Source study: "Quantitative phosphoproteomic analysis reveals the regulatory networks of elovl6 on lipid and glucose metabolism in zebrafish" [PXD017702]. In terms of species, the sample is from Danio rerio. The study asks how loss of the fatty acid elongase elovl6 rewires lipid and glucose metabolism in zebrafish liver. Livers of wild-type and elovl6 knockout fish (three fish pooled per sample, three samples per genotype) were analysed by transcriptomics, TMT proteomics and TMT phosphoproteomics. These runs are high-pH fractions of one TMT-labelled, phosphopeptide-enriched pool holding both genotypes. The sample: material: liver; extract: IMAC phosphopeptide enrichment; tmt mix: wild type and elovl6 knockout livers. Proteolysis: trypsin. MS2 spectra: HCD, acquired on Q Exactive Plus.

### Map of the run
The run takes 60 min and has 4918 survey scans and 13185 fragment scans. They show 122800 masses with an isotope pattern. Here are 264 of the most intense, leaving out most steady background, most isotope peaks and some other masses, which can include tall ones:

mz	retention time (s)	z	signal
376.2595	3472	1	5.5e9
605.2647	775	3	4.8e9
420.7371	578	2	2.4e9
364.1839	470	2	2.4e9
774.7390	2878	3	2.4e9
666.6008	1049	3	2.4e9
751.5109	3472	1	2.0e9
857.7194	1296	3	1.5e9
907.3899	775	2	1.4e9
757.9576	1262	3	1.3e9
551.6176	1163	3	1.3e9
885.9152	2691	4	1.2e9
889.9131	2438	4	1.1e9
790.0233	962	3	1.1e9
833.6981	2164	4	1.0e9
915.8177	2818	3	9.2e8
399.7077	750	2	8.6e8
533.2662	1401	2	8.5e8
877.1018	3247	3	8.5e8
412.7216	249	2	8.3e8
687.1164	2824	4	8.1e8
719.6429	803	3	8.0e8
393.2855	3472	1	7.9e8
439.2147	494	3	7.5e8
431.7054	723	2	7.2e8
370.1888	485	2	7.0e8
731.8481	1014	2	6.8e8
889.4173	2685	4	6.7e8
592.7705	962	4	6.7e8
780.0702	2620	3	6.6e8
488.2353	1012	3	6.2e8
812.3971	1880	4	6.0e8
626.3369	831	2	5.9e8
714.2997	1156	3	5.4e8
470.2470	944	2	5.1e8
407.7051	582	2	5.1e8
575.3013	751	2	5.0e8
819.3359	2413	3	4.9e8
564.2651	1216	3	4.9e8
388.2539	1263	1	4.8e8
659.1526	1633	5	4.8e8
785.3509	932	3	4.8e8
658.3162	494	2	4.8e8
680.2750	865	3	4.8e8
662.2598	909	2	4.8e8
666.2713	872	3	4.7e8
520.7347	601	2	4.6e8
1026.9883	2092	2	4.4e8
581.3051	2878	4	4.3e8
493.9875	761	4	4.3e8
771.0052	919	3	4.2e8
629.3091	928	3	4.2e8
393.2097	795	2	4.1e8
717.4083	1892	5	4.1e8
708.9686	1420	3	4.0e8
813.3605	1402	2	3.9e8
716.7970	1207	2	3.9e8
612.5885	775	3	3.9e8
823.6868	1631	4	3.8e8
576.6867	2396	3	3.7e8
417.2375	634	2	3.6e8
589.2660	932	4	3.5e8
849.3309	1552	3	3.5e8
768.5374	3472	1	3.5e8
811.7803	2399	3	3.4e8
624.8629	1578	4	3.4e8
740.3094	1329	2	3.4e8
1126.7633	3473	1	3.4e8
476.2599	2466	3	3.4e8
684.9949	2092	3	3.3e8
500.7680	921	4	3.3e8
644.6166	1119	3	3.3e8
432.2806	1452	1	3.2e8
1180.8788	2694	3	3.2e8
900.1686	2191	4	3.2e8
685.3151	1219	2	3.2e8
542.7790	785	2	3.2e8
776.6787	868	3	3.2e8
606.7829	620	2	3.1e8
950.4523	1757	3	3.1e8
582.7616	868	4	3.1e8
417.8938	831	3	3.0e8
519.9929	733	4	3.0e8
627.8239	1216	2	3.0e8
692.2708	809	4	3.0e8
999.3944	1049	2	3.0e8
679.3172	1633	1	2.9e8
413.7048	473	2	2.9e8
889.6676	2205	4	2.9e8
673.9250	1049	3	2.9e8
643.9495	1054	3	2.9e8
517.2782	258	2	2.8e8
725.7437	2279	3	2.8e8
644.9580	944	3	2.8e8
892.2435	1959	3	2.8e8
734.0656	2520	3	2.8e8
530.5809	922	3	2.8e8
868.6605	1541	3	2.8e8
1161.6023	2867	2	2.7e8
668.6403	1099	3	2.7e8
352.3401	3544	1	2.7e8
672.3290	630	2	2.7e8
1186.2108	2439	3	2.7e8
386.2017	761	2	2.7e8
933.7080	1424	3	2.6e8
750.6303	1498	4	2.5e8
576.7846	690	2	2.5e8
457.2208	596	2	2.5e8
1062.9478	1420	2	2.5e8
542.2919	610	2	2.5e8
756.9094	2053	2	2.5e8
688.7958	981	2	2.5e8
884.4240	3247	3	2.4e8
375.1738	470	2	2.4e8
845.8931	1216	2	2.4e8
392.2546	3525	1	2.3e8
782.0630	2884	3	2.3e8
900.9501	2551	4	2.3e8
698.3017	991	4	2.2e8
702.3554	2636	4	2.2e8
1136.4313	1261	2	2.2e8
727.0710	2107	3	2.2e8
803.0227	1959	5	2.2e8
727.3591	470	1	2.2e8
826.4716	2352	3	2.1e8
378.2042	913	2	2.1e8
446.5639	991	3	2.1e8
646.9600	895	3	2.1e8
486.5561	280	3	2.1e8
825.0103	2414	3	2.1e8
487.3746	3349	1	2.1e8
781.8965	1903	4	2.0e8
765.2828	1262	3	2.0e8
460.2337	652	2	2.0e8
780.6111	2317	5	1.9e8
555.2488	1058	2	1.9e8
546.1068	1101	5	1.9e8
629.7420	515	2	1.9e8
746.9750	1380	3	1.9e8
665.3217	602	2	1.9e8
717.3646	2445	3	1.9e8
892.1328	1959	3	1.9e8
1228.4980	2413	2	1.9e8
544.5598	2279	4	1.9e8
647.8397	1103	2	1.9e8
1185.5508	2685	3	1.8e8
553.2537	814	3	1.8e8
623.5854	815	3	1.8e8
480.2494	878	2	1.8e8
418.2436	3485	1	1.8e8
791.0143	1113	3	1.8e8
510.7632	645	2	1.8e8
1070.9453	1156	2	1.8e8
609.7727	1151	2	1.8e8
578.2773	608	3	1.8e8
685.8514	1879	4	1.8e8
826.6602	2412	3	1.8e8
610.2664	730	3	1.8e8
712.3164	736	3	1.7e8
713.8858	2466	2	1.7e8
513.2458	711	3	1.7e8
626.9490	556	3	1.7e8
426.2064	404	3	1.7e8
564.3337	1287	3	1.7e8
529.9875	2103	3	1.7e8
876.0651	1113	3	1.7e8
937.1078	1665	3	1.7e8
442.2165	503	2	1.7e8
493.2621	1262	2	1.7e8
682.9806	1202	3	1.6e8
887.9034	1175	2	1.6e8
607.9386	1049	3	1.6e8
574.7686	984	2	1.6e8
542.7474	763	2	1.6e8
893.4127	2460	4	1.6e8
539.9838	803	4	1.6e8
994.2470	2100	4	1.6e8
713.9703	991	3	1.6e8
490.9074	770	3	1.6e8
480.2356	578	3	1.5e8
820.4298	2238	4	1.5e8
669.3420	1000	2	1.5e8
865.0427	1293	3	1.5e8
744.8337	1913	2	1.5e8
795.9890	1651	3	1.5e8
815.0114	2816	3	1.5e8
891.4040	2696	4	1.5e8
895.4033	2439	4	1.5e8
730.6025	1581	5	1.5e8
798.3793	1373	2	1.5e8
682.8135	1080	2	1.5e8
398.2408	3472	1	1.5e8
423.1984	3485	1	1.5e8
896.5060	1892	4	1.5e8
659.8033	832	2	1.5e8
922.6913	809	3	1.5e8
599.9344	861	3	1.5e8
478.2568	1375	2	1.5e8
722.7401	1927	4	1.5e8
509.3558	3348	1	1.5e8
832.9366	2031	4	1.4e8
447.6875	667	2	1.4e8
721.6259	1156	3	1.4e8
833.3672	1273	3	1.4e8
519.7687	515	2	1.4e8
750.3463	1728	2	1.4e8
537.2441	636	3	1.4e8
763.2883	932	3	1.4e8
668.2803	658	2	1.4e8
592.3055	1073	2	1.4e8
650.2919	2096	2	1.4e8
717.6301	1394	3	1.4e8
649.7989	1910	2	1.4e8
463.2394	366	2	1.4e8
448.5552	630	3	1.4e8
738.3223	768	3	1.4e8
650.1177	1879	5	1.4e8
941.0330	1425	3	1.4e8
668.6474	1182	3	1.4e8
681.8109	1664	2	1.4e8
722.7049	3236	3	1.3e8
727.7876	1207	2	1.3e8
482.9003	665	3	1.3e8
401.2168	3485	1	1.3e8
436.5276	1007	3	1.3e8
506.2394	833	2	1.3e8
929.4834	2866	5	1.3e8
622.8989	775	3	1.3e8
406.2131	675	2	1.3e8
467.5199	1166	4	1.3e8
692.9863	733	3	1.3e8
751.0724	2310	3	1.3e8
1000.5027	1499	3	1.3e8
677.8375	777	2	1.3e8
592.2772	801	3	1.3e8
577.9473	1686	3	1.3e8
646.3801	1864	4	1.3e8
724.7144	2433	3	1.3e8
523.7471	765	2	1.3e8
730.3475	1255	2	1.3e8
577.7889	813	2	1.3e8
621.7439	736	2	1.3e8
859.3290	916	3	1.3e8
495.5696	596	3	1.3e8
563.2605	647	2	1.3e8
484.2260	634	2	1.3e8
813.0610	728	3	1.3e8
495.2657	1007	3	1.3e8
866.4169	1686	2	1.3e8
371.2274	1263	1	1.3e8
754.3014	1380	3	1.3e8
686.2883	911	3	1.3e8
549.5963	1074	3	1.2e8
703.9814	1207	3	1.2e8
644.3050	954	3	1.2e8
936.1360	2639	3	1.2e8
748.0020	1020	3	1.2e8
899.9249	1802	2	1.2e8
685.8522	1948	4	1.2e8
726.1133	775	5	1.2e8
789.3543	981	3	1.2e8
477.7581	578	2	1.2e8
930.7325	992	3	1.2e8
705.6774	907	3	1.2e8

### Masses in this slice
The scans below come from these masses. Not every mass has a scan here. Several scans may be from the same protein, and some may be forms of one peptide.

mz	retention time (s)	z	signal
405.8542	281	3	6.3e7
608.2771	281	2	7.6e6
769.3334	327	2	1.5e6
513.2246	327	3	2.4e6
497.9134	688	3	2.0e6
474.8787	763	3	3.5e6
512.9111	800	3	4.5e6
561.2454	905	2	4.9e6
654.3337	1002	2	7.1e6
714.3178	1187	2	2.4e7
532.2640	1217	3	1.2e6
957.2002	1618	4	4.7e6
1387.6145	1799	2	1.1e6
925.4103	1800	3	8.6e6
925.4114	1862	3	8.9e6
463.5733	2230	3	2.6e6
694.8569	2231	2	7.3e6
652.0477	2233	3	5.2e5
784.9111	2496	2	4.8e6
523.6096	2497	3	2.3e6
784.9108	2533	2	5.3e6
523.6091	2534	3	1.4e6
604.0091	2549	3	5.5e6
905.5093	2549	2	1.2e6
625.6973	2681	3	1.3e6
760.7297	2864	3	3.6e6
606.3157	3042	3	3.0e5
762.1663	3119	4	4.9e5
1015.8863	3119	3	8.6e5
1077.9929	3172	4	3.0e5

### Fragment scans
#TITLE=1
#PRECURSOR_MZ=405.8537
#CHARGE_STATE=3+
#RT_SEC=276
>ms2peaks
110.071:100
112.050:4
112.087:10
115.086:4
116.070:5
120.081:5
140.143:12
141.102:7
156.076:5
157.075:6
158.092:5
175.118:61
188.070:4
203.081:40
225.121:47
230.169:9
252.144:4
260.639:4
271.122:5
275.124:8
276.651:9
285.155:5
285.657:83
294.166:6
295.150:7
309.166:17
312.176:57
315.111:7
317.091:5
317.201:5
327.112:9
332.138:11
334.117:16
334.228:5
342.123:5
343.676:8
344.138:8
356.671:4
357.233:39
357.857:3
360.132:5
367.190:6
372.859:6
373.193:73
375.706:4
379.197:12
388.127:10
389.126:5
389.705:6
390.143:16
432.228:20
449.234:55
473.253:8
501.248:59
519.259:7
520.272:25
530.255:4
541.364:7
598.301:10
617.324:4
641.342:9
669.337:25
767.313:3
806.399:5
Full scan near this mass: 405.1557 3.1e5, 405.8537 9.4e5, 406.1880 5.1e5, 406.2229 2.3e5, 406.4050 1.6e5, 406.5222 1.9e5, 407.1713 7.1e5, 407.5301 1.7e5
Marked peaks:
  110.07 imm. H
  112.09 imm. R-NH3
  158.09 y1-NH3
  175.12 y1
  225.12 y3^2
  230.17 whole tag
  260.64 y4^2
  275.12 internal-HH
  294.17 y2-H2O
  295.15 y2-NH3
  309.17 y5^2
  312.18 y2
  317.20 b1
  343.68 y6-H3PO4^2
  373.19 precursor-H3PO4^3
  432.23 b2
  449.23 y3
  501.25 b3-H3PO4
  520.27 y4
  598.30 b4-H3PO4
  617.32 y5
  669.34 b5-H3PO4
  767.31 b5
  806.40 b6-H3PO4
Likeliest peptide: [+229.1629]-SDS[+79.9663]PAHHR (0.99)

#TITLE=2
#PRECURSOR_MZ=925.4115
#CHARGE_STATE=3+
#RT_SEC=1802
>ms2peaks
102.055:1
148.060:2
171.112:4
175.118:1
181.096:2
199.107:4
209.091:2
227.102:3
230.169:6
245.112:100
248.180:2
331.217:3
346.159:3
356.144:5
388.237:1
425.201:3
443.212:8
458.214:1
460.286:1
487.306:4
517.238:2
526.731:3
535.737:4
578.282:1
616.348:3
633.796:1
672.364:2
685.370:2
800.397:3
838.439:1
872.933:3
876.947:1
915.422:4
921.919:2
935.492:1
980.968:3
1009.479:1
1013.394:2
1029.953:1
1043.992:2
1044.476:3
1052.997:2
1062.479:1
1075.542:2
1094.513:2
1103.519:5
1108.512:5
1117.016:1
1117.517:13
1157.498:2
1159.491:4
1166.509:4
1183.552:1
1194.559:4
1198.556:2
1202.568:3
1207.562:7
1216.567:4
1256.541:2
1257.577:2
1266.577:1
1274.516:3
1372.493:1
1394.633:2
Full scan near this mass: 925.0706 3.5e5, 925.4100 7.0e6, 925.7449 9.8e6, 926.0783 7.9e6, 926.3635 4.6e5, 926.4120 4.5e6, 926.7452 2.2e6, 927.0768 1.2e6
Marked peaks:
  102.06 imm. E
  148.06 y1
  171.11 internal-PT-CO
  181.10 internal-PT-H2O
  199.11 internal-PT
  227.10 y2-H2O
  230.17 whole tag
  245.11 y2
  331.22 b1
  346.16 y3
  388.24 b2
  425.20 y4-H2O
  443.21 y4
  487.31 b3
  616.35 b4
  685.37 b5-H3PO4
  800.40 b6-H3PO4
  872.93 b12-H3PO4^2
  915.42 b7-H3PO4
  921.92 b12^2
  980.97 b14-H3PO4^2
  1009.48 b15-H3PO4^2
  1013.39 b7
  1029.95 b14^2
  1053.00 b16-H3PO4^2
  1117.52 b17-H3PO4^2
  1157.50 b17-H2O^2
  1159.49 b9-H3PO4
  1166.51 b17^2
  1216.57 b19-H3PO4^2
  1256.54 b19-H2O^2
  1274.52 b10-H3PO4
  1372.49 b10
Likeliest peptide: [+229.1629]-TGVES[+79.9663]DDEN[+0.9840]DLK[+229.1629]SEGSEPTPE (0.90)

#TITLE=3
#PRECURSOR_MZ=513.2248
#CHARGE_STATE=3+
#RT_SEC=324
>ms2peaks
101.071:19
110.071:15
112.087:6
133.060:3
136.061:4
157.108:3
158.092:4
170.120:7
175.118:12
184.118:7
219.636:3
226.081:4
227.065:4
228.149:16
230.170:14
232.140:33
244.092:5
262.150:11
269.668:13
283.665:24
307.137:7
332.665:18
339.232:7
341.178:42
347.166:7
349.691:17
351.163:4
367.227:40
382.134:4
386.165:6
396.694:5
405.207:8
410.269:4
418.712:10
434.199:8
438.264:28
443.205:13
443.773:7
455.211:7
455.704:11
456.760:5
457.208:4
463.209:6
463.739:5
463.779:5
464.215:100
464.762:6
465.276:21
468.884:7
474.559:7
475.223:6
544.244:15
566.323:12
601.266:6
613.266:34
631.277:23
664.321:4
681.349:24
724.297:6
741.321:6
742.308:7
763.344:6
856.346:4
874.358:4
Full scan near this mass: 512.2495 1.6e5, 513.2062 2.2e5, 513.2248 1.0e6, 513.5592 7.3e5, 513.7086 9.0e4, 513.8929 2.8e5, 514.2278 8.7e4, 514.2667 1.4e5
Marked peaks:
  101.07 imm. Q
  110.07 imm. H
  112.09 imm. R-NH3
  157.11 y1-H2O
  158.09 y1-NH3
  175.12 y1
  184.12 b1^2
  219.64 b2^2
  230.17 whole tag
  232.14 y2
  244.09 internal-QD
  283.67 b3^2
  332.67 b4-NH3^2
  339.23 a1
  341.18 b4^2
  347.17 y3
  367.23 b1
  396.69 b5-NH3^2
  405.21 b5^2
  410.27 a2
  438.26 b2
  475.22 y4
  544.24 y5-H3PO4
  566.32 b3
  631.28 y6-H3PO4
  664.32 b4-NH3
  681.35 b4
  874.36 y8-H3PO4
Likeliest peptide: [+229.1629]-HAQDQSS[+79.9663]QDGR (0.90); alternatively [+229.1629]-HAQDQS[+79.9663]SQDGR (0.05)
Positional isomers that this scan does not fully resolve.

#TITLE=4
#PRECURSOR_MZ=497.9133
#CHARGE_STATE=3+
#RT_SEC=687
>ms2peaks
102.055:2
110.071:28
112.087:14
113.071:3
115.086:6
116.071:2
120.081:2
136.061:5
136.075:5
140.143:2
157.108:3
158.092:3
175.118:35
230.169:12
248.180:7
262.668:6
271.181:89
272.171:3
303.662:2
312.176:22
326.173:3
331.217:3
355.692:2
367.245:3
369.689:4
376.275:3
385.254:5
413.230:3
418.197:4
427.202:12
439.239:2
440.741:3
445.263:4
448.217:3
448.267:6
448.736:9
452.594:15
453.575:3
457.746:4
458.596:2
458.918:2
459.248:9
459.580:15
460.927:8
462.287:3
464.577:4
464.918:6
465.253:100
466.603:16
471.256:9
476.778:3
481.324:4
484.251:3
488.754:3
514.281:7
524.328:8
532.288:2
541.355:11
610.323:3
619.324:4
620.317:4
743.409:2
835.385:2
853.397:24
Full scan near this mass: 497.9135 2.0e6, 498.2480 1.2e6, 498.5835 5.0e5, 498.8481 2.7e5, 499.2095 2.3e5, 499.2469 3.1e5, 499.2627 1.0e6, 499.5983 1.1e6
Marked peaks:
  110.07 imm. H
  112.09 imm. R-NH3
  157.11 y1-H2O
  158.09 y1-NH3
  175.12 y1
  230.17 whole tag
  262.67 y4-NH3^2
  271.18 y4^2
  326.17 b4-H3PO4^2
  331.22 b1
  367.25 internal-PIR
  369.69 b5-H3PO4^2
  427.20 b6-H3PO4^2
  440.74 y7^2
  445.26 b2
  465.25 precursor-H3PO4^3
  514.28 b3-H3PO4
  524.33 y4-NH3
  541.36 y4
  610.32 b9-H3PO4^2
  743.41 y6
  853.40 b6-H3PO4
Likeliest peptide: [+229.1629]-TNS[+79.9663]HSDPIRR (0.85); alternatively [+229.1629]-TNSHS[+79.9663]DPIRR (0.10)
Positional isomers that this scan does not fully resolve.

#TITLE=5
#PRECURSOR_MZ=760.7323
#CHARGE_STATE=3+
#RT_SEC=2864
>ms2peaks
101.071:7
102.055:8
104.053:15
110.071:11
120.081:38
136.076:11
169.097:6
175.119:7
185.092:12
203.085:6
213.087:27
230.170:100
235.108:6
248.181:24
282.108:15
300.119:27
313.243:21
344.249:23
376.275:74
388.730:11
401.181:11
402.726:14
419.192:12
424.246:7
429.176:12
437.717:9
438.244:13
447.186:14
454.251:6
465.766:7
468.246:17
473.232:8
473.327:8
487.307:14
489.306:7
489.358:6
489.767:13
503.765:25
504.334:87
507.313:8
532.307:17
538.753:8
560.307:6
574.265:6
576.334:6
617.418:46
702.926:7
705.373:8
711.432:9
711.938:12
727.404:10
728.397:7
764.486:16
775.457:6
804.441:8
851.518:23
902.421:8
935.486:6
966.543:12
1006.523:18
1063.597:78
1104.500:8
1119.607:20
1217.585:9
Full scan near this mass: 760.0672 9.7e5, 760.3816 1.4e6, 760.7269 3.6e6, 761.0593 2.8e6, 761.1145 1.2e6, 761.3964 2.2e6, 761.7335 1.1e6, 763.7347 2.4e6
Marked peaks: -
Likeliest peptide: none found

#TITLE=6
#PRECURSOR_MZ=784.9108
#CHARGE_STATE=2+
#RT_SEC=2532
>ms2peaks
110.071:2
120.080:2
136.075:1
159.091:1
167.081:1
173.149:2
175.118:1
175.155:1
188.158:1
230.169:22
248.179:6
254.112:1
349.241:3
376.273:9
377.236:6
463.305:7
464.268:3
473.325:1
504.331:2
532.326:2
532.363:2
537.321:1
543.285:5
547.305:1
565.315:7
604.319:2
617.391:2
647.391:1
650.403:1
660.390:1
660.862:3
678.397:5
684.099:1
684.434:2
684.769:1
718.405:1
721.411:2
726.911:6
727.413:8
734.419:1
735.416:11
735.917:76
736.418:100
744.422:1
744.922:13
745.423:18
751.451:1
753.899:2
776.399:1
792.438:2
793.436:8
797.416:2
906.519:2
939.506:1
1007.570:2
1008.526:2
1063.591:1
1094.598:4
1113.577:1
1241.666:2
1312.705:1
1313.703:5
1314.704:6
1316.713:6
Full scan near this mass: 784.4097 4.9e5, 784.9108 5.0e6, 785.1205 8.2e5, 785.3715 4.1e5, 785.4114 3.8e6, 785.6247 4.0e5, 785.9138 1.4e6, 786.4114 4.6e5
Marked peaks:
  120.08 imm. F
  230.17 whole tag
  349.24 a1
  376.27 y1
  377.24 b1
  463.31 y2
  464.27 b2
  532.33 y3-H3PO4
  537.32 a3
  547.31 b3-H2O
  565.32 b3
  650.40 a4
  660.39 b4-H2O
  678.40 b4
  735.42 b5
  735.92 precursor-H3PO4^2
  736.42 y5-H3PO4
  776.40 precursor-NH3^2
  792.44 b6
  793.44 y6-H3PO4
  906.52 y7-H3PO4
  939.51 b7
  1007.57 y8-H3PO4
  1008.53 b8-H3PO4
  1094.60 y9-H3PO4
Likeliest peptide: [+229.1629]-FSTIGGFS[+79.9663]SK[+229.1629] (0.98)

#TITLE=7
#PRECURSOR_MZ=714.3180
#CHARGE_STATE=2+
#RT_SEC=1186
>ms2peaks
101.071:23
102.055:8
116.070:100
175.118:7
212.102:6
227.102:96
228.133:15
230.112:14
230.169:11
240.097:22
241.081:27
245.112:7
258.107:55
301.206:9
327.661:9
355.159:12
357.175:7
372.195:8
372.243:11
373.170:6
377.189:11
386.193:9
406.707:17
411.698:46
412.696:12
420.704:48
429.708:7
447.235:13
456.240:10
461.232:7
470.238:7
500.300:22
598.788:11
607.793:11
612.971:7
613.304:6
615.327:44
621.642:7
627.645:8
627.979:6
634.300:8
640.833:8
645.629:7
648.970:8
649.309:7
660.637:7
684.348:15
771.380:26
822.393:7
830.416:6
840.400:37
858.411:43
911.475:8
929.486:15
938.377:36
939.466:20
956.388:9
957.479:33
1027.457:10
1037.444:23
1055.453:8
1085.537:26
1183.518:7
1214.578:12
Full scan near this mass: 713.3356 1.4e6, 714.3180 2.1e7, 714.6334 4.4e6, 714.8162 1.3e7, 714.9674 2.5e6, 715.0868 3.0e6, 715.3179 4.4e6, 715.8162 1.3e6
Marked peaks:
  101.07 imm. Q
  102.06 imm. E
  116.07 y1
  227.10 y2-H2O
  228.13 internal-VQ
  230.11 internal-QE-CO
  230.17 whole tag
  240.10 internal-QE-H2O
  245.11 y2
  258.11 internal-QE
  301.21 b1
  355.16 y3-H2O
  357.18 internal-VQE
  372.24 b2
  373.17 y3
  500.30 b3
  615.33 b4
  684.35 b5-H3PO4
  771.38 b6-H3PO4
  858.41 b7-H3PO4
  938.38 b7-H2O
  956.39 b7
  957.48 b8-H3PO4
  1027.46 a8
  1037.44 b8-H2O
  1055.45 b8
  1085.54 b9-H3PO4
  1183.52 b9
  1214.58 b10-H3PO4
Likeliest peptide: [+229.1629]-AAQDS[+79.9663]SSVQEP (0.90); alternatively [+229.1629]-AAQDSS[+79.9663]SVQEP (0.05)
Positional isomers that this scan does not fully resolve.

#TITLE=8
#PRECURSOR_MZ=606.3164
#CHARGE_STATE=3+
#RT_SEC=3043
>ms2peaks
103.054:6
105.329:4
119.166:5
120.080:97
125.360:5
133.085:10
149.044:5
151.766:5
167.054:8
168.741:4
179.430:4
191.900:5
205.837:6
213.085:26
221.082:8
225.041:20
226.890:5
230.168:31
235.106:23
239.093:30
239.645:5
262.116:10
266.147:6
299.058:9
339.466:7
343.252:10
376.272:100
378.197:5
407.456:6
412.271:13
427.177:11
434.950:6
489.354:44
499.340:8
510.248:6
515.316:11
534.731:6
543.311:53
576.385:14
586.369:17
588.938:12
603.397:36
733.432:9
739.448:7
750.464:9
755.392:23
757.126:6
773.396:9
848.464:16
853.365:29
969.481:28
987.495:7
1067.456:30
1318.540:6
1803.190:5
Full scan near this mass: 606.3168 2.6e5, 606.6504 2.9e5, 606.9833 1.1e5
Marked peaks:
  120.08 imm. F
  213.09 internal-PD
  230.17 whole tag
  262.12 internal-FN
  343.25 b1
  376.27 y1
  412.27 b2-H3PO4
  427.18 internal-PDVD
  489.35 y2
  510.25 b2
  543.31 b3-H3PO4
  586.37 y3-NH3
  603.40 y3
  733.43 y4-NH3
  750.46 y4
  755.39 b5-H3PO4
  848.46 y5-NH3
  853.37 b5
  969.48 b7-H3PO4
  1067.46 b7
Likeliest peptide: [+229.1629]-IS[+79.9663]MPDVDFNLK[+229.1629] (0.50); alternatively [+229.1629]-IS[+79.9663]MPDVDFNIK[+229.1629] (0.50)
I/L variants: identical fragment masses.

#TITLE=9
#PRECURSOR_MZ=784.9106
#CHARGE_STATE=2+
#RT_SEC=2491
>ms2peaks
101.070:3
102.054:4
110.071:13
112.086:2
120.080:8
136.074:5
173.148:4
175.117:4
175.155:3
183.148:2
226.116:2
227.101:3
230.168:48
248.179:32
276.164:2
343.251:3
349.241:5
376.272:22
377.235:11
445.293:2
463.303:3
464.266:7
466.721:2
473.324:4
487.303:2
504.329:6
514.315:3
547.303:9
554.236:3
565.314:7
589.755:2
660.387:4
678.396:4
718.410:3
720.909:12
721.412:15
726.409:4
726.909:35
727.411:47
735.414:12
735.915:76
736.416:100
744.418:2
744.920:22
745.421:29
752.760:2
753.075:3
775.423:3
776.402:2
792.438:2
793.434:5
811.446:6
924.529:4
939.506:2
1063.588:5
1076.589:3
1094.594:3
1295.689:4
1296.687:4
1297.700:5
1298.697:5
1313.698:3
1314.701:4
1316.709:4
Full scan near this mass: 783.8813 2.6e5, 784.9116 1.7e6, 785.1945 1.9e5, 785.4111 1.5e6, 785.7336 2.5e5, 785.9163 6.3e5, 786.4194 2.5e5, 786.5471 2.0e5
The same precursor as scan 6. The peaks in common include scan 6's b2, b3, b4, b5, b6, b7, y1 and y2.
Marked peaks:
  120.08 imm. F
  230.17 whole tag
  349.24 a1
  376.27 y1
  377.24 b1
  445.29 y2-H2O
  463.30 y2
  464.27 b2
  547.30 b3-H2O
  565.31 b3
  660.39 b4-H2O
  678.40 b4
  735.41 b5
  735.92 precursor-H3PO4^2
  736.42 y5-H3PO4
  792.44 b6
  793.43 y6-H3PO4
  939.51 b7
  1094.59 y9-H3PO4
Likeliest peptide: [+229.1629]-FSTIGGFS[+79.9663]SK[+229.1629] (0.85); alternatively [+229.1629]-FSTIGGFSS[+79.9663]K[+229.1629] (0.10)
Positional isomers that this scan does not fully resolve.

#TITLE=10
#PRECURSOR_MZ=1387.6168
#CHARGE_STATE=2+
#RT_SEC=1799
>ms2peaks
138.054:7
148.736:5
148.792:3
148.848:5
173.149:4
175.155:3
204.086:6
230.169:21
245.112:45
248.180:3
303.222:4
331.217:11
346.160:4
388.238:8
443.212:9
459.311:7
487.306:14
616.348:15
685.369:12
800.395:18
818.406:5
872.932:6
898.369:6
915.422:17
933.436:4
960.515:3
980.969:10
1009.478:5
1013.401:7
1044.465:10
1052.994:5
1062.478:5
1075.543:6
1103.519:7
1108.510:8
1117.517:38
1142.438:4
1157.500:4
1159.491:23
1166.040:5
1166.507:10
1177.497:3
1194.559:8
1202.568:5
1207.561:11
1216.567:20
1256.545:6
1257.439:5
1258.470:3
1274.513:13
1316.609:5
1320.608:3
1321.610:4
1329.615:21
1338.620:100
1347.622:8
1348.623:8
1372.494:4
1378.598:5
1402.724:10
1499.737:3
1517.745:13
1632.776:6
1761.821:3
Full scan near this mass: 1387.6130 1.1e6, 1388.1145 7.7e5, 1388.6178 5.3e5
Same neutral mass as scan 2, in a different charge state and at about the same time. The peaks in common include that scan's b3, b4, b7, b10, b17^2, y2, y3 and y4.
Marked peaks:
  230.17 whole tag
  245.11 y2
  303.22 a1
  331.22 b1
  346.16 y3
  388.24 b2
  443.21 y4
  459.31 a3
  487.31 b3
  616.35 b4
  685.37 b5-H3PO4
  800.40 b6-H3PO4
  872.93 b12-H3PO4^2
  898.37 b6
  915.42 b7-H3PO4
  980.97 b14-H3PO4^2
  1009.48 b15-H3PO4^2
  1013.40 b7
  1044.47 b8-H3PO4
  1052.99 b16-H3PO4^2
  1117.52 b17-H3PO4^2
  1142.44 b8
  1157.50 b17-H2O^2
  1159.49 b9-H3PO4
  1166.04 b18-H3PO4^2
  1166.51 b17^2
  1216.57 b19-H3PO4^2
  1256.55 b19-H2O^2
  1274.51 b10-H3PO4
  1338.62 precursor-H3PO4^2
  1372.49 b10
  1378.60 precursor-H2O^2
  1402.72 y11
  1499.74 y12-H2O
  1517.75 y12
  1632.78 y13
  1761.82 y14
Likeliest peptide: [+229.1629]-TGVES[+79.9663]DDEN[+0.9840]DLK[+229.1629]SEGSEPTPE (0.90)

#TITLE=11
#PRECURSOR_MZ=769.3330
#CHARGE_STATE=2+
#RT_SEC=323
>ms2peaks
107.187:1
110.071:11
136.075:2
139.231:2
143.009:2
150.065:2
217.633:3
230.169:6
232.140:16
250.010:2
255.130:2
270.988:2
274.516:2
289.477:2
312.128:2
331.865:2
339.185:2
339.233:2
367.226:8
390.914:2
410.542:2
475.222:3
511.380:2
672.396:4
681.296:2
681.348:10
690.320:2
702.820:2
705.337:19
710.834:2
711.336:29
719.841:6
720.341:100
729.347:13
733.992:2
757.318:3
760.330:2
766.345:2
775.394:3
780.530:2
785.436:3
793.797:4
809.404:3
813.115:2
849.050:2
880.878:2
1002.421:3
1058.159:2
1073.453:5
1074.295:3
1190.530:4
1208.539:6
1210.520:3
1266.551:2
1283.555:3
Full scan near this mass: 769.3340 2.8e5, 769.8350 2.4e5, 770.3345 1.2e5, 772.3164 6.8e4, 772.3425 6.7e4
The same neutral mass as scan 3, at another charge and at about the same time. A modification may sit on another residue here, which would move the fragments between the two sites. Shared peaks include scan 3's b1, b4, y2 and y4.
Marked peaks:
  110.07 imm. H
  230.17 whole tag
  232.14 y2
  339.23 a1
  367.23 b1
  475.22 y4
  681.35 b4
  720.34 precursor-H3PO4^2
  760.33 precursor-H2O^2
  809.40 b5
  1002.42 y9-H3PO4
  1073.45 y10-H3PO4
  1208.54 b9-H3PO4
Likeliest peptide: [+229.1629]-HAQDQS[+79.9663]SQDGR (0.55); alternatively [+229.1629]-HAQDQSS[+79.9663]QDGR (0.45)
Positional isomers that this scan does not fully resolve.

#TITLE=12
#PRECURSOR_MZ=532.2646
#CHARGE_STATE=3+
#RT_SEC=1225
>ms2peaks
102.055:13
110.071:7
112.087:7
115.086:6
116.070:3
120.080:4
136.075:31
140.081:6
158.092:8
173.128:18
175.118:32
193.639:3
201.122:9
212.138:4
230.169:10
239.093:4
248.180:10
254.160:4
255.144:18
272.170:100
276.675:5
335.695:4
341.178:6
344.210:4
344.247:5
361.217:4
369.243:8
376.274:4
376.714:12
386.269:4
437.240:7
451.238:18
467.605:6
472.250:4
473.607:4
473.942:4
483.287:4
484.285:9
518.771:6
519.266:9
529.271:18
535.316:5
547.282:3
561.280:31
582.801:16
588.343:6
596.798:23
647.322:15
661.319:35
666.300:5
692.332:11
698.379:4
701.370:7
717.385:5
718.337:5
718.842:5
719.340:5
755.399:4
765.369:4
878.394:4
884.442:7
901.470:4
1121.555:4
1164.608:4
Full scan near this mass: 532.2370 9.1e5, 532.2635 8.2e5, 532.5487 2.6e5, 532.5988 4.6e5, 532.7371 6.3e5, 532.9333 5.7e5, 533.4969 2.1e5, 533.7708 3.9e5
Marked peaks:
  102.06 imm. E
  110.07 imm. H
  112.09 imm. R-NH3
  158.09 y1-NH3
  175.12 y1
  230.17 whole tag
  341.18 b5-H3PO4^2
  361.22 y3
  588.34 y5
  717.39 y6
  878.39 b6
Likeliest peptide: [+229.1629]-HSSAS[+79.9663]VENISVR (0.35); alternatively [+229.1629]-HS[+79.9663]SASVENISVR (0.25); alternatively [+229.1629]-HSS[+79.9663]ASVENISVR (0.25)
Positional isomers that this scan does not fully resolve.

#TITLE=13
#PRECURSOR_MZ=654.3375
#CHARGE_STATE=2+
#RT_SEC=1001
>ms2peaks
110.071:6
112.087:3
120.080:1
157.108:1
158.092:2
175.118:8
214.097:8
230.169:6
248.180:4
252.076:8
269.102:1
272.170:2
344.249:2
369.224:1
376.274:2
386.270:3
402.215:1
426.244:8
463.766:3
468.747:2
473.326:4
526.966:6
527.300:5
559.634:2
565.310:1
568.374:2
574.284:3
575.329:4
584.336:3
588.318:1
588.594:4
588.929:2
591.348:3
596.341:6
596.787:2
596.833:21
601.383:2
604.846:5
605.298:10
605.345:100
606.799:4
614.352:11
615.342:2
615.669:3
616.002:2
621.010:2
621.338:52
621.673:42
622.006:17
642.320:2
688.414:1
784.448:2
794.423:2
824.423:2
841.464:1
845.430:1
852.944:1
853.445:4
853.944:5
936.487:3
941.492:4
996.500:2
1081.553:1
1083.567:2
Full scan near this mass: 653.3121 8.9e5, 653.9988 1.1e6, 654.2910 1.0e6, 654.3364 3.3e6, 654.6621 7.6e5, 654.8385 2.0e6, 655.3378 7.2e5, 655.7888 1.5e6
Marked peaks:
  112.09 imm. R-NH3
  157.11 y1-H2O
  158.09 y1-NH3
  175.12 y1
  230.17 whole tag
  272.17 y2
  369.22 y3
  386.27 b1
  426.24 y4
  568.37 b3-H3PO4
  605.35 precursor-H3PO4^2
  642.32 y6
  784.45 b5-H3PO4
  824.42 y8-H3PO4
  841.46 b6-H3PO4
Likeliest peptide: [+229.1629]-RLS[+79.9663]SEGPPR (0.95)

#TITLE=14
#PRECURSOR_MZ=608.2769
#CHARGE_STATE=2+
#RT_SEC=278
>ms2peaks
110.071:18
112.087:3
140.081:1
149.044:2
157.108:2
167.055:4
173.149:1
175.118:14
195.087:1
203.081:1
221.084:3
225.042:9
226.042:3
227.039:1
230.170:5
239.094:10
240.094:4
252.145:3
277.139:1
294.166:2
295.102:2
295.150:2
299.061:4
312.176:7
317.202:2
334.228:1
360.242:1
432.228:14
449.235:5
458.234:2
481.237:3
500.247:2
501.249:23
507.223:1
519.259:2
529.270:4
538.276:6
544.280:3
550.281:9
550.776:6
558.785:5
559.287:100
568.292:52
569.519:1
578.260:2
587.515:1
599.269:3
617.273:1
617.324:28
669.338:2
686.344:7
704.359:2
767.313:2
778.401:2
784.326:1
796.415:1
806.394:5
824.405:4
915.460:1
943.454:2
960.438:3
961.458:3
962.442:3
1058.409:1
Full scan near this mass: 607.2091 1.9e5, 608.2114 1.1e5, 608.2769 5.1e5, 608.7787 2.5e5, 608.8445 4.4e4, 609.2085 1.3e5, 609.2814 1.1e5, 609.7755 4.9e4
The same neutral mass as scan 1, in a different charge state and at about the same time. The peaks in common include that scan's b1, b2, b5, y1, y2, y3 and y5.
Marked peaks:
  110.07 imm. H
  112.09 imm. R-NH3
  157.11 y1-H2O
  175.12 y1
  230.17 whole tag
  294.17 y2-H2O
  295.15 y2-NH3
  312.18 y2
  317.20 b1
  432.23 b2
  449.24 y3
  501.25 b3-H3PO4
  559.29 precursor-H3PO4^2
  599.27 precursor-H2O^2
  617.32 y5
  669.34 b5-H3PO4
  686.34 y6-H3PO4
  767.31 b5
  784.33 y6
  806.39 b6-H3PO4
  943.45 b7-H3PO4
Likeliest peptide: [+229.1629]-SDS[+79.9663]PAHHR (0.99)

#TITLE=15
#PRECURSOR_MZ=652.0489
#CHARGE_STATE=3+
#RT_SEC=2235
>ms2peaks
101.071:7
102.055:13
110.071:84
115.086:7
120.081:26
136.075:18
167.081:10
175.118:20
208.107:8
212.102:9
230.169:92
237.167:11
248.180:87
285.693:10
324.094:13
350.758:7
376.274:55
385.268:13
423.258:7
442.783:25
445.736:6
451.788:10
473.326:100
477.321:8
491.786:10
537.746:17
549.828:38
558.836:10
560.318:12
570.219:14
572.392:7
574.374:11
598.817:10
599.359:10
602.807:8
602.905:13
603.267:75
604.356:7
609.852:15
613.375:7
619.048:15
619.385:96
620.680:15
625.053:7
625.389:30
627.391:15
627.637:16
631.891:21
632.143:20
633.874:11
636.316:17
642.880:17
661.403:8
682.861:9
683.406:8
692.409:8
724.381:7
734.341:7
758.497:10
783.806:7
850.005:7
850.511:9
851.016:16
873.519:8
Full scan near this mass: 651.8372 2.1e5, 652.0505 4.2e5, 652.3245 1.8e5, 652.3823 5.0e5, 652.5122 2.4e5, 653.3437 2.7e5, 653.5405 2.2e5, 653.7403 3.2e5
Marked peaks:
  230.17 whole tag
  237.17 y2^2
  350.76 b2^2
  376.27 y1
  385.27 b3-H3PO4^2
  442.78 b4-H3PO4^2
  473.33 y2
  549.83 b6-H3PO4^2
  572.39 y3
  598.82 b6^2
  599.36 b7-H3PO4^2
  619.39 precursor-H3PO4^3
  642.88 b8-H3PO4^2
  682.86 b8-H2O^2
  692.41 b9-H3PO4^2
  758.50 y5
  873.52 y6
Likeliest peptide: [+229.1629]-LK[+229.1629]S[+79.9663]DVDVSVPK[+229.1629] (0.99)

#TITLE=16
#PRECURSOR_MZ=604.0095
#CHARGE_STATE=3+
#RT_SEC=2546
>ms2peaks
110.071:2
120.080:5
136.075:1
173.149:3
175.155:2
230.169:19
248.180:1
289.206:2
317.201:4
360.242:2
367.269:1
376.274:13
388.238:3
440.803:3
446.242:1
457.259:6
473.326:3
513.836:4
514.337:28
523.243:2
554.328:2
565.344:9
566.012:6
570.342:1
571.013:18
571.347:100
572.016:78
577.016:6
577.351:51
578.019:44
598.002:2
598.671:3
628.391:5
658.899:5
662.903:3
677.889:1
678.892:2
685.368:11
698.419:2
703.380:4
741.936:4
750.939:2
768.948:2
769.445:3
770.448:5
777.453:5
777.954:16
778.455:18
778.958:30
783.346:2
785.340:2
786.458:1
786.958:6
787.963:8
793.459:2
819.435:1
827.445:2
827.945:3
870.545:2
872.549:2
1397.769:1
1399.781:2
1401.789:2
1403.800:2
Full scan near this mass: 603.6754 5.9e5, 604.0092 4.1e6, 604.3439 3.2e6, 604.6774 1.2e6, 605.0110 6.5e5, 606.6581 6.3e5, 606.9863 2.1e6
Marked peaks:
  120.08 imm. F
  230.17 whole tag
  289.21 a1
  317.20 b1
  360.24 a2
  367.27 y2^2
  376.27 y1
  388.24 b2
  440.80 y3^2
  457.26 b3-H3PO4
  514.34 y4^2
  570.34 b4-H3PO4
  571.35 precursor-H3PO4^3
  598.00 precursor-H2O^3
  628.39 y6^2
  662.90 y7-H3PO4^2
  685.37 b5-H3PO4
  698.42 y8-H3PO4^2
  703.38 y7-NH3^2
  783.35 b5
Likeliest peptide: [+229.1629]-SAS[+79.9663]LDFFK[+229.1629]K[+229.1629] (0.99)

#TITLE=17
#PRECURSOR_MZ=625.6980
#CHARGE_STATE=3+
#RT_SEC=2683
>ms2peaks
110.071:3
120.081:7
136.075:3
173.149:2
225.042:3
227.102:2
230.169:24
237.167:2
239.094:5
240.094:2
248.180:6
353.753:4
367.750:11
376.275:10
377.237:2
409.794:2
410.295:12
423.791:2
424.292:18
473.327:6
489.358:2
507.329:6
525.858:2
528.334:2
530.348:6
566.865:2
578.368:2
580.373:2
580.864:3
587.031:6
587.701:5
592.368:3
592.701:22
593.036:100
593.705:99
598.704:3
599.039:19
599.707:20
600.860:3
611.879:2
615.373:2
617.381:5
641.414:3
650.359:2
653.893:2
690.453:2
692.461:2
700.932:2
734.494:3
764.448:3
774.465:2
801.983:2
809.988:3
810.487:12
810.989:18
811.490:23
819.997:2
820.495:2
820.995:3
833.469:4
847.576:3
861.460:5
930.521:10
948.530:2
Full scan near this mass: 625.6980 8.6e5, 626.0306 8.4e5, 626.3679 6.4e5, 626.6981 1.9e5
Marked peaks:
  120.08 imm. F
  230.17 whole tag
  237.17 y2^2
  367.75 b2^2
  376.28 y1
  377.24 b1
  424.29 b3^2
  473.33 y2
  507.33 b5-H3PO4^2
  530.35 y3
  580.86 b6-H3PO4^2
  593.04 precursor-H3PO4^3
  617.38 y4
  700.93 y9-H3PO4^2
  734.49 b2
  764.45 y5
  833.47 y6-H3PO4
  847.58 b3
  930.52 y7-H3PO4
Likeliest peptide: [+229.1629]-FK[+229.1629]IPS[+79.9663]FSGPK[+229.1629] (0.99)

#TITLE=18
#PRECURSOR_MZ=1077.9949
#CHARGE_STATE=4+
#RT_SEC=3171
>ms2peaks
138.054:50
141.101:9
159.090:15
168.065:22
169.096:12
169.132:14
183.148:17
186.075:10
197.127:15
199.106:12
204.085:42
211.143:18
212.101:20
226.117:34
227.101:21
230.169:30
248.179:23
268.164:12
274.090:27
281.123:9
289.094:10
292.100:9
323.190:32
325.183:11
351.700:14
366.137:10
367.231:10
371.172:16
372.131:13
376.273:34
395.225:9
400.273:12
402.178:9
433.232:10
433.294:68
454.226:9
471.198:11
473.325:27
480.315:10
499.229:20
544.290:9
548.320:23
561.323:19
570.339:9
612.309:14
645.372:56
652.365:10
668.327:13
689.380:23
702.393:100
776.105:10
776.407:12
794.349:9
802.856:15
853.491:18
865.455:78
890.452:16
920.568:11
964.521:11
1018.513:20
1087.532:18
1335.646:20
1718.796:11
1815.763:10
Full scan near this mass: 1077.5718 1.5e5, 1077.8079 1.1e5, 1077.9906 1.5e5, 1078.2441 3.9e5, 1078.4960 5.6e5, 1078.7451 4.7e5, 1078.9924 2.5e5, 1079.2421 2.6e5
Marked peaks:
  159.09 imm. W
  183.15 internal-LP-CO
  211.14 internal-LP
  212.10 internal-PN
  230.17 whole tag
  289.09 internal-C[+57.0215]Q
  323.19 y4^2
  351.70 y5^2
  371.17 internal-PLC[+57.0215]
  372.13 internal-PNC[+57.0215]
  376.27 y1
  402.18 internal-LC[+57.0215]Q
  433.23 y6^2
  433.29 y2
  471.20 internal-PNC[+57.0215]V
  499.23 internal-PLC[+57.0215]Q
  548.32 y3
  561.32 b3
  612.31 internal-PLC[+57.0215]QL
  645.37 y4
  668.33 y10^2
  689.38 b4
  702.39 y5
  776.41 b5
  865.46 y6
  890.45 b6
  964.52 y7
  1018.51 b7
  1087.53 b8-H3PO4
  1335.65 y10
  1815.76 b13
Likeliest peptide: [+229.1629]-SLMQSNQS[+79.9663]WTDDLPLC[+57.0215]QLC[+57.0215]GVGSSPNC[+57.0215]VYGPDGK[+229.1629] (0.75); alternatively [+229.1629]-SLMQSNQSWT[+79.9663]DDLPLC[+57.0215]QLC[+57.0215]GVGSSPNC[+57.0215]VYGPDGK[+229.1629] (0.10)
Positional isomers that this scan does not fully resolve.

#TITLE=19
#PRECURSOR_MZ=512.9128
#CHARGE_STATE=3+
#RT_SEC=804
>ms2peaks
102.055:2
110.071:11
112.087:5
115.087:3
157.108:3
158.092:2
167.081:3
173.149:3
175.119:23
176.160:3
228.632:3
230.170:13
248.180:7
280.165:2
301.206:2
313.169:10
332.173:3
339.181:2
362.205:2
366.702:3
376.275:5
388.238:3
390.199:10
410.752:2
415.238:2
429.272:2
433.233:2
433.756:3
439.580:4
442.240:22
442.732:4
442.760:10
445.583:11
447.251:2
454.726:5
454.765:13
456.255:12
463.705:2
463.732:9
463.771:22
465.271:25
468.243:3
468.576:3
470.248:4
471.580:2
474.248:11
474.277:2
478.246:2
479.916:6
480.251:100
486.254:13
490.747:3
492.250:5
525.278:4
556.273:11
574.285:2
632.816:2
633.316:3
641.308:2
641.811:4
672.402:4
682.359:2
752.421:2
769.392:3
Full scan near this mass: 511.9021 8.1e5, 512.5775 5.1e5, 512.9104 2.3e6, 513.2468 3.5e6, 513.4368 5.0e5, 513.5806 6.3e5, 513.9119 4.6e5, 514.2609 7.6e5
Marked peaks:
  112.09 imm. R-NH3
  157.11 y1-H2O
  158.09 y1-NH3
  175.12 y1
  228.63 y4^2
  230.17 whole tag
  362.21 a1
  390.20 b1
  433.23 y8-H2O^2
  442.24 y8^2
  456.26 y4
  480.25 precursor-H3PO4^3
  492.25 b7-H3PO4^2
  525.28 y10-H3PO4^2
  556.27 b3-H3PO4
  632.82 b10-H3PO4^2
  633.32 b10-H3PO4^2 13C
  682.36 y6-NH3
  769.39 y7-NH3
Likeliest peptide: [+229.1629]-C[+57.0215]PS[+79.9663]PSSRPPSR (0.80); alternatively [+229.1629]-C[+57.0215]PSPS[+79.9663]SRPPSR (0.05)
Positional isomers that this scan does not fully resolve.

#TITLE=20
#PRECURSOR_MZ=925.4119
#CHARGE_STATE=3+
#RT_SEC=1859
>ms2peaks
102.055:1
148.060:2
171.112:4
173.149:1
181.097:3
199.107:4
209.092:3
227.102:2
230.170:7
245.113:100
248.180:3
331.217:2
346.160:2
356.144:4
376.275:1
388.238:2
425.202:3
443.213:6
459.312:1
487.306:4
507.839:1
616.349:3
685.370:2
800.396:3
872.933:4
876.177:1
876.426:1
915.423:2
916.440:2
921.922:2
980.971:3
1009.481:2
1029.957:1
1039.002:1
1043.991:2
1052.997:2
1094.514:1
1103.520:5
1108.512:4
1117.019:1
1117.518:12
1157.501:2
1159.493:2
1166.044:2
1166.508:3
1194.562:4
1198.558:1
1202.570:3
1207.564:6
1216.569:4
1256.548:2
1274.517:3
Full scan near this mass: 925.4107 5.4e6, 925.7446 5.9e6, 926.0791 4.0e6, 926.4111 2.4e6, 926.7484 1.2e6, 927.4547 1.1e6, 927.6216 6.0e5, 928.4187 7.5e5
Same precursor as scan 2. A modification may sit on another residue here, which would move the fragments between the two sites. Recurring here: scan 2's b3, b4, b14^2, b17^2, y1, y2, y3 and y4.
Marked peaks:
  102.06 imm. E
  148.06 y1
  171.11 internal-PT-CO
  181.10 internal-PT-H2O
  199.11 internal-PT
  227.10 y2-H2O
  230.17 whole tag
  245.11 y2
  331.22 b1
  346.16 y3
  388.24 b2
  425.20 y4-H2O
  443.21 y4
  459.31 a3
  487.31 b3
  616.35 b4
  685.37 b5-H2O
  800.40 b6-H2O
  872.93 b12-H2O^2
  915.42 b7-H2O
  980.97 b14-H3PO4^2
  1009.48 b15-H3PO4^2
  1029.96 b14^2
  1053.00 b16-H3PO4^2
  1117.52 b17-H3PO4^2
  1157.50 b17-H2O^2
  1159.49 b9-H2O
  1166.04 b18-H3PO4^2
  1166.51 b17^2
  1216.57 b19-H3PO4^2
  1256.55 b19-H2O^2
  1274.52 b10-H2O
Likeliest peptide: [+229.1629]-TGVESDDEN[+0.9840]DLK[+229.1629]S[+79.9663]EGSEPTPE (0.90)

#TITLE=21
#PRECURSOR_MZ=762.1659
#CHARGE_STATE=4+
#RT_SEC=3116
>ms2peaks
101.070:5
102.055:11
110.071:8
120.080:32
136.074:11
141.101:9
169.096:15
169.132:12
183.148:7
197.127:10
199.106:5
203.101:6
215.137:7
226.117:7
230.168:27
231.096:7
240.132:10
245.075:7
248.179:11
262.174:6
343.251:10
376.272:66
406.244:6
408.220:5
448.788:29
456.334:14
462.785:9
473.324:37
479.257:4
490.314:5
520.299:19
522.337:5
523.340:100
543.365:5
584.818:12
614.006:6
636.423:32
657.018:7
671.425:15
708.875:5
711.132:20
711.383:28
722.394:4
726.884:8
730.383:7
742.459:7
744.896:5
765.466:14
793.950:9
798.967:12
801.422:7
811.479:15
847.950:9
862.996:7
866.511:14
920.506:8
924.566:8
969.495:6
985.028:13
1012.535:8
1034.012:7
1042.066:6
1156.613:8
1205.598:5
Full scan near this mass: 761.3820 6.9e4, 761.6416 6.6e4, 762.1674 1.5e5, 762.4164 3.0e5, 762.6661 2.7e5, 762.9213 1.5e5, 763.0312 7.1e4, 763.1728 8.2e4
Marked peaks:
  101.07 imm. Q
  102.06 imm. E
  120.08 imm. F
  197.13 internal-LT-H2O
  203.10 internal-TE-CO
  215.14 internal-LT
  230.17 whole tag
  231.10 internal-TE
  245.08 internal-DE
  262.17 y2^2
  343.25 b1
  376.27 y1
  456.33 b2
  523.34 y2
  543.37 b3
  636.42 y3
  671.43 b4
  730.38 internal-K[+229.1629]QDE
  742.46 b5
  765.47 y4
  798.97 b11-H3PO4^2
  811.48 b6-H3PO4
  847.95 b11^2
  863.00 b12-H3PO4^2
  866.51 y5
  920.51 b13-H3PO4^2
  924.57 b7-H3PO4
  969.50 b13^2
  985.03 b14-H3PO4^2
  1012.54 y13^2
  1034.01 b14^2
  1156.61 b17-H3PO4^2
  1205.60 b17^2
Likeliest peptide: [+229.1629]-LISQAS[+79.9663]IDEAK[+229.1629]QDELTEIFK[+229.1629] (0.99)

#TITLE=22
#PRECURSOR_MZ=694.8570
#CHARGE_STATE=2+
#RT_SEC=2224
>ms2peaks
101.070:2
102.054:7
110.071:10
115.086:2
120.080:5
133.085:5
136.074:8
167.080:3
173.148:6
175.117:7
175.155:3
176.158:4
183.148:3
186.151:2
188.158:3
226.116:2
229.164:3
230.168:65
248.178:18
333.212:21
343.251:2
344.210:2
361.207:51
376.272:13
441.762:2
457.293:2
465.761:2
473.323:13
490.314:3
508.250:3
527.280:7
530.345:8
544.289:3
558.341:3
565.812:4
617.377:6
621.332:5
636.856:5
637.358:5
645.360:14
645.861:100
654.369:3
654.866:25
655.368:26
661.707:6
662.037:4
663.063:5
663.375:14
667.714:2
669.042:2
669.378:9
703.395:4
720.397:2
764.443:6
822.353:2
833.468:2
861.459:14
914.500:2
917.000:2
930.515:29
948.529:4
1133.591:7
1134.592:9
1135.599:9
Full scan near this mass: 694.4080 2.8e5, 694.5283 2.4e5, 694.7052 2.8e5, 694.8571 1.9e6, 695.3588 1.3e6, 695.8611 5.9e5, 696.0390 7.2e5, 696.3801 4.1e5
Marked peaks:
  120.08 imm. F
  230.17 whole tag
  333.21 a1
  361.21 b1
  376.27 y1
  465.76 y7-H3PO4^2
  473.32 y2
  527.28 b3-H3PO4
  530.35 y3
  617.38 y4
  645.86 precursor-H3PO4^2
  764.44 y5
  833.47 y6-H3PO4
  930.52 y7-H3PO4
Likeliest peptide: [+229.1629]-MPS[+79.9663]FSGPK[+229.1629] (0.99)

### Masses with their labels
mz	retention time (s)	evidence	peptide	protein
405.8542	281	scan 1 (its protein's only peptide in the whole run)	[+229.1629]-SDS[+79.9663]PAHHR	ubxn7 (rests on one peptide)
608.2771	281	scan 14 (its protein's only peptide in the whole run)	[+229.1629]-SDS[+79.9663]PAHHR	ubxn7 (rests on one peptide)
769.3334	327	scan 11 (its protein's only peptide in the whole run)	[+229.1629]-HAQDQS[+79.9663]SQDGR (site uncertain)	znf462 (rests on one peptide)
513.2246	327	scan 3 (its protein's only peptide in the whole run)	[+229.1629]-HAQDQSS[+79.9663]QDGR (site uncertain)	znf462 (rests on one peptide)
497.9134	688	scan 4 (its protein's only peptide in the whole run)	[+229.1629]-TNS[+79.9663]HSDPIRR (site uncertain)	zgc:92818 (rests on one peptide)
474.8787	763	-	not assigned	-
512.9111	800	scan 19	[+229.1629]-C[+57.0215]PS[+79.9663]PSSRPPSR (site uncertain)	atxn2
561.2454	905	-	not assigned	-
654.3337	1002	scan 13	[+229.1629]-RLS[+79.9663]SEGPPR	atxn2
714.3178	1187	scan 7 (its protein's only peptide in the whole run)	[+229.1629]-AAQDS[+79.9663]SSVQEP (site uncertain)	Saxitoxin and tetrodotoxin-binding protein 2 (A0A8M1QLM0) (rests on one peptide)
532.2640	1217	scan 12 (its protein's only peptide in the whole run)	[+229.1629]-HSSAS[+79.9663]VENISVR (site uncertain)	irs2a (rests on one peptide)
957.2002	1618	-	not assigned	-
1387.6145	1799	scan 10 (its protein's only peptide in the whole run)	[+229.1629]-TGVES[+79.9663]DDEN[+0.9840]DLK[+229.1629]SEGSEPTPE	myh9a (rests on one peptide)
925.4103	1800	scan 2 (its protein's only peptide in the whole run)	[+229.1629]-TGVES[+79.9663]DDEN[+0.9840]DLK[+229.1629]SEGSEPTPE	myh9a (rests on one peptide)
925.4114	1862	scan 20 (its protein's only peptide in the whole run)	[+229.1629]-TGVESDDEN[+0.9840]DLK[+229.1629]S[+79.9663]EGSEPTPE	myh9a (rests on one peptide)
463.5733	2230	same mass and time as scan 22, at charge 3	[+229.1629]-MPS[+79.9663]FSGPK[+229.1629]	ahnak
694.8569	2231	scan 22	[+229.1629]-MPS[+79.9663]FSGPK[+229.1629]	ahnak
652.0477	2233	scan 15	[+229.1629]-LK[+229.1629]S[+79.9663]DVDVSVPK[+229.1629]	ahnak
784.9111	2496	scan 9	[+229.1629]-FSTIGGFS[+79.9663]SK[+229.1629] (site uncertain)	ahnak
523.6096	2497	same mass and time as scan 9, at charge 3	[+229.1629]-FSTIGGFS[+79.9663]SK[+229.1629] (site uncertain)	ahnak
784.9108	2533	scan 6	[+229.1629]-FSTIGGFS[+79.9663]SK[+229.1629]	ahnak
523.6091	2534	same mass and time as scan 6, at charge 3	[+229.1629]-FSTIGGFS[+79.9663]SK[+229.1629]	ahnak
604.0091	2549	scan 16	[+229.1629]-SAS[+79.9663]LDFFK[+229.1629]K[+229.1629]	ahnak
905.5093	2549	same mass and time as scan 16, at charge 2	[+229.1629]-SAS[+79.9663]LDFFK[+229.1629]K[+229.1629]	ahnak
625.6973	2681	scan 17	[+229.1629]-FK[+229.1629]IPS[+79.9663]FSGPK[+229.1629]	ahnak
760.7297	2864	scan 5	not assigned	-
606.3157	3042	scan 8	[+229.1629]-IS[+79.9663]MPDVDFNLK[+229.1629] (I or L uncertain)	ahnak
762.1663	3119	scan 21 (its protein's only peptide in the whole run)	[+229.1629]-LISQAS[+79.9663]IDEAK[+229.1629]QDELTEIFK[+229.1629]	ubac1 (rests on one peptide)
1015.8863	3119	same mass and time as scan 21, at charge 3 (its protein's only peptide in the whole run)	[+229.1629]-LISQAS[+79.9663]IDEAK[+229.1629]QDELTEIFK[+229.1629]	ubac1 (rests on one peptide)
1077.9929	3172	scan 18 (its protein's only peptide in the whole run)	[+229.1629]-SLMQSNQS[+79.9663]WTDDLPLC[+57.0215]QLC[+57.0215]GVGSSPNC[+57.0215]VYGPDGK[+229.1629] (site uncertain)	tab1 (rests on one peptide)

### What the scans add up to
- Scans 6, 8, 9, 15, 16, 17 and 22: 6 peptides of AHNAK nucleoprotein (ahnak, F1QZ50). These scans cover residues 1021-1031, 4005-4012, 4027-4037, 4120-4129, 6294-6302 and 6351-6360 of its 6417 residues.
- Scans 13 and 19: 2 peptides of Ataxin-2 isoform X1 (atxn2, A0A8M3B2P4). These scans cover residues 350-360 and 409-417 of its 1109 residues.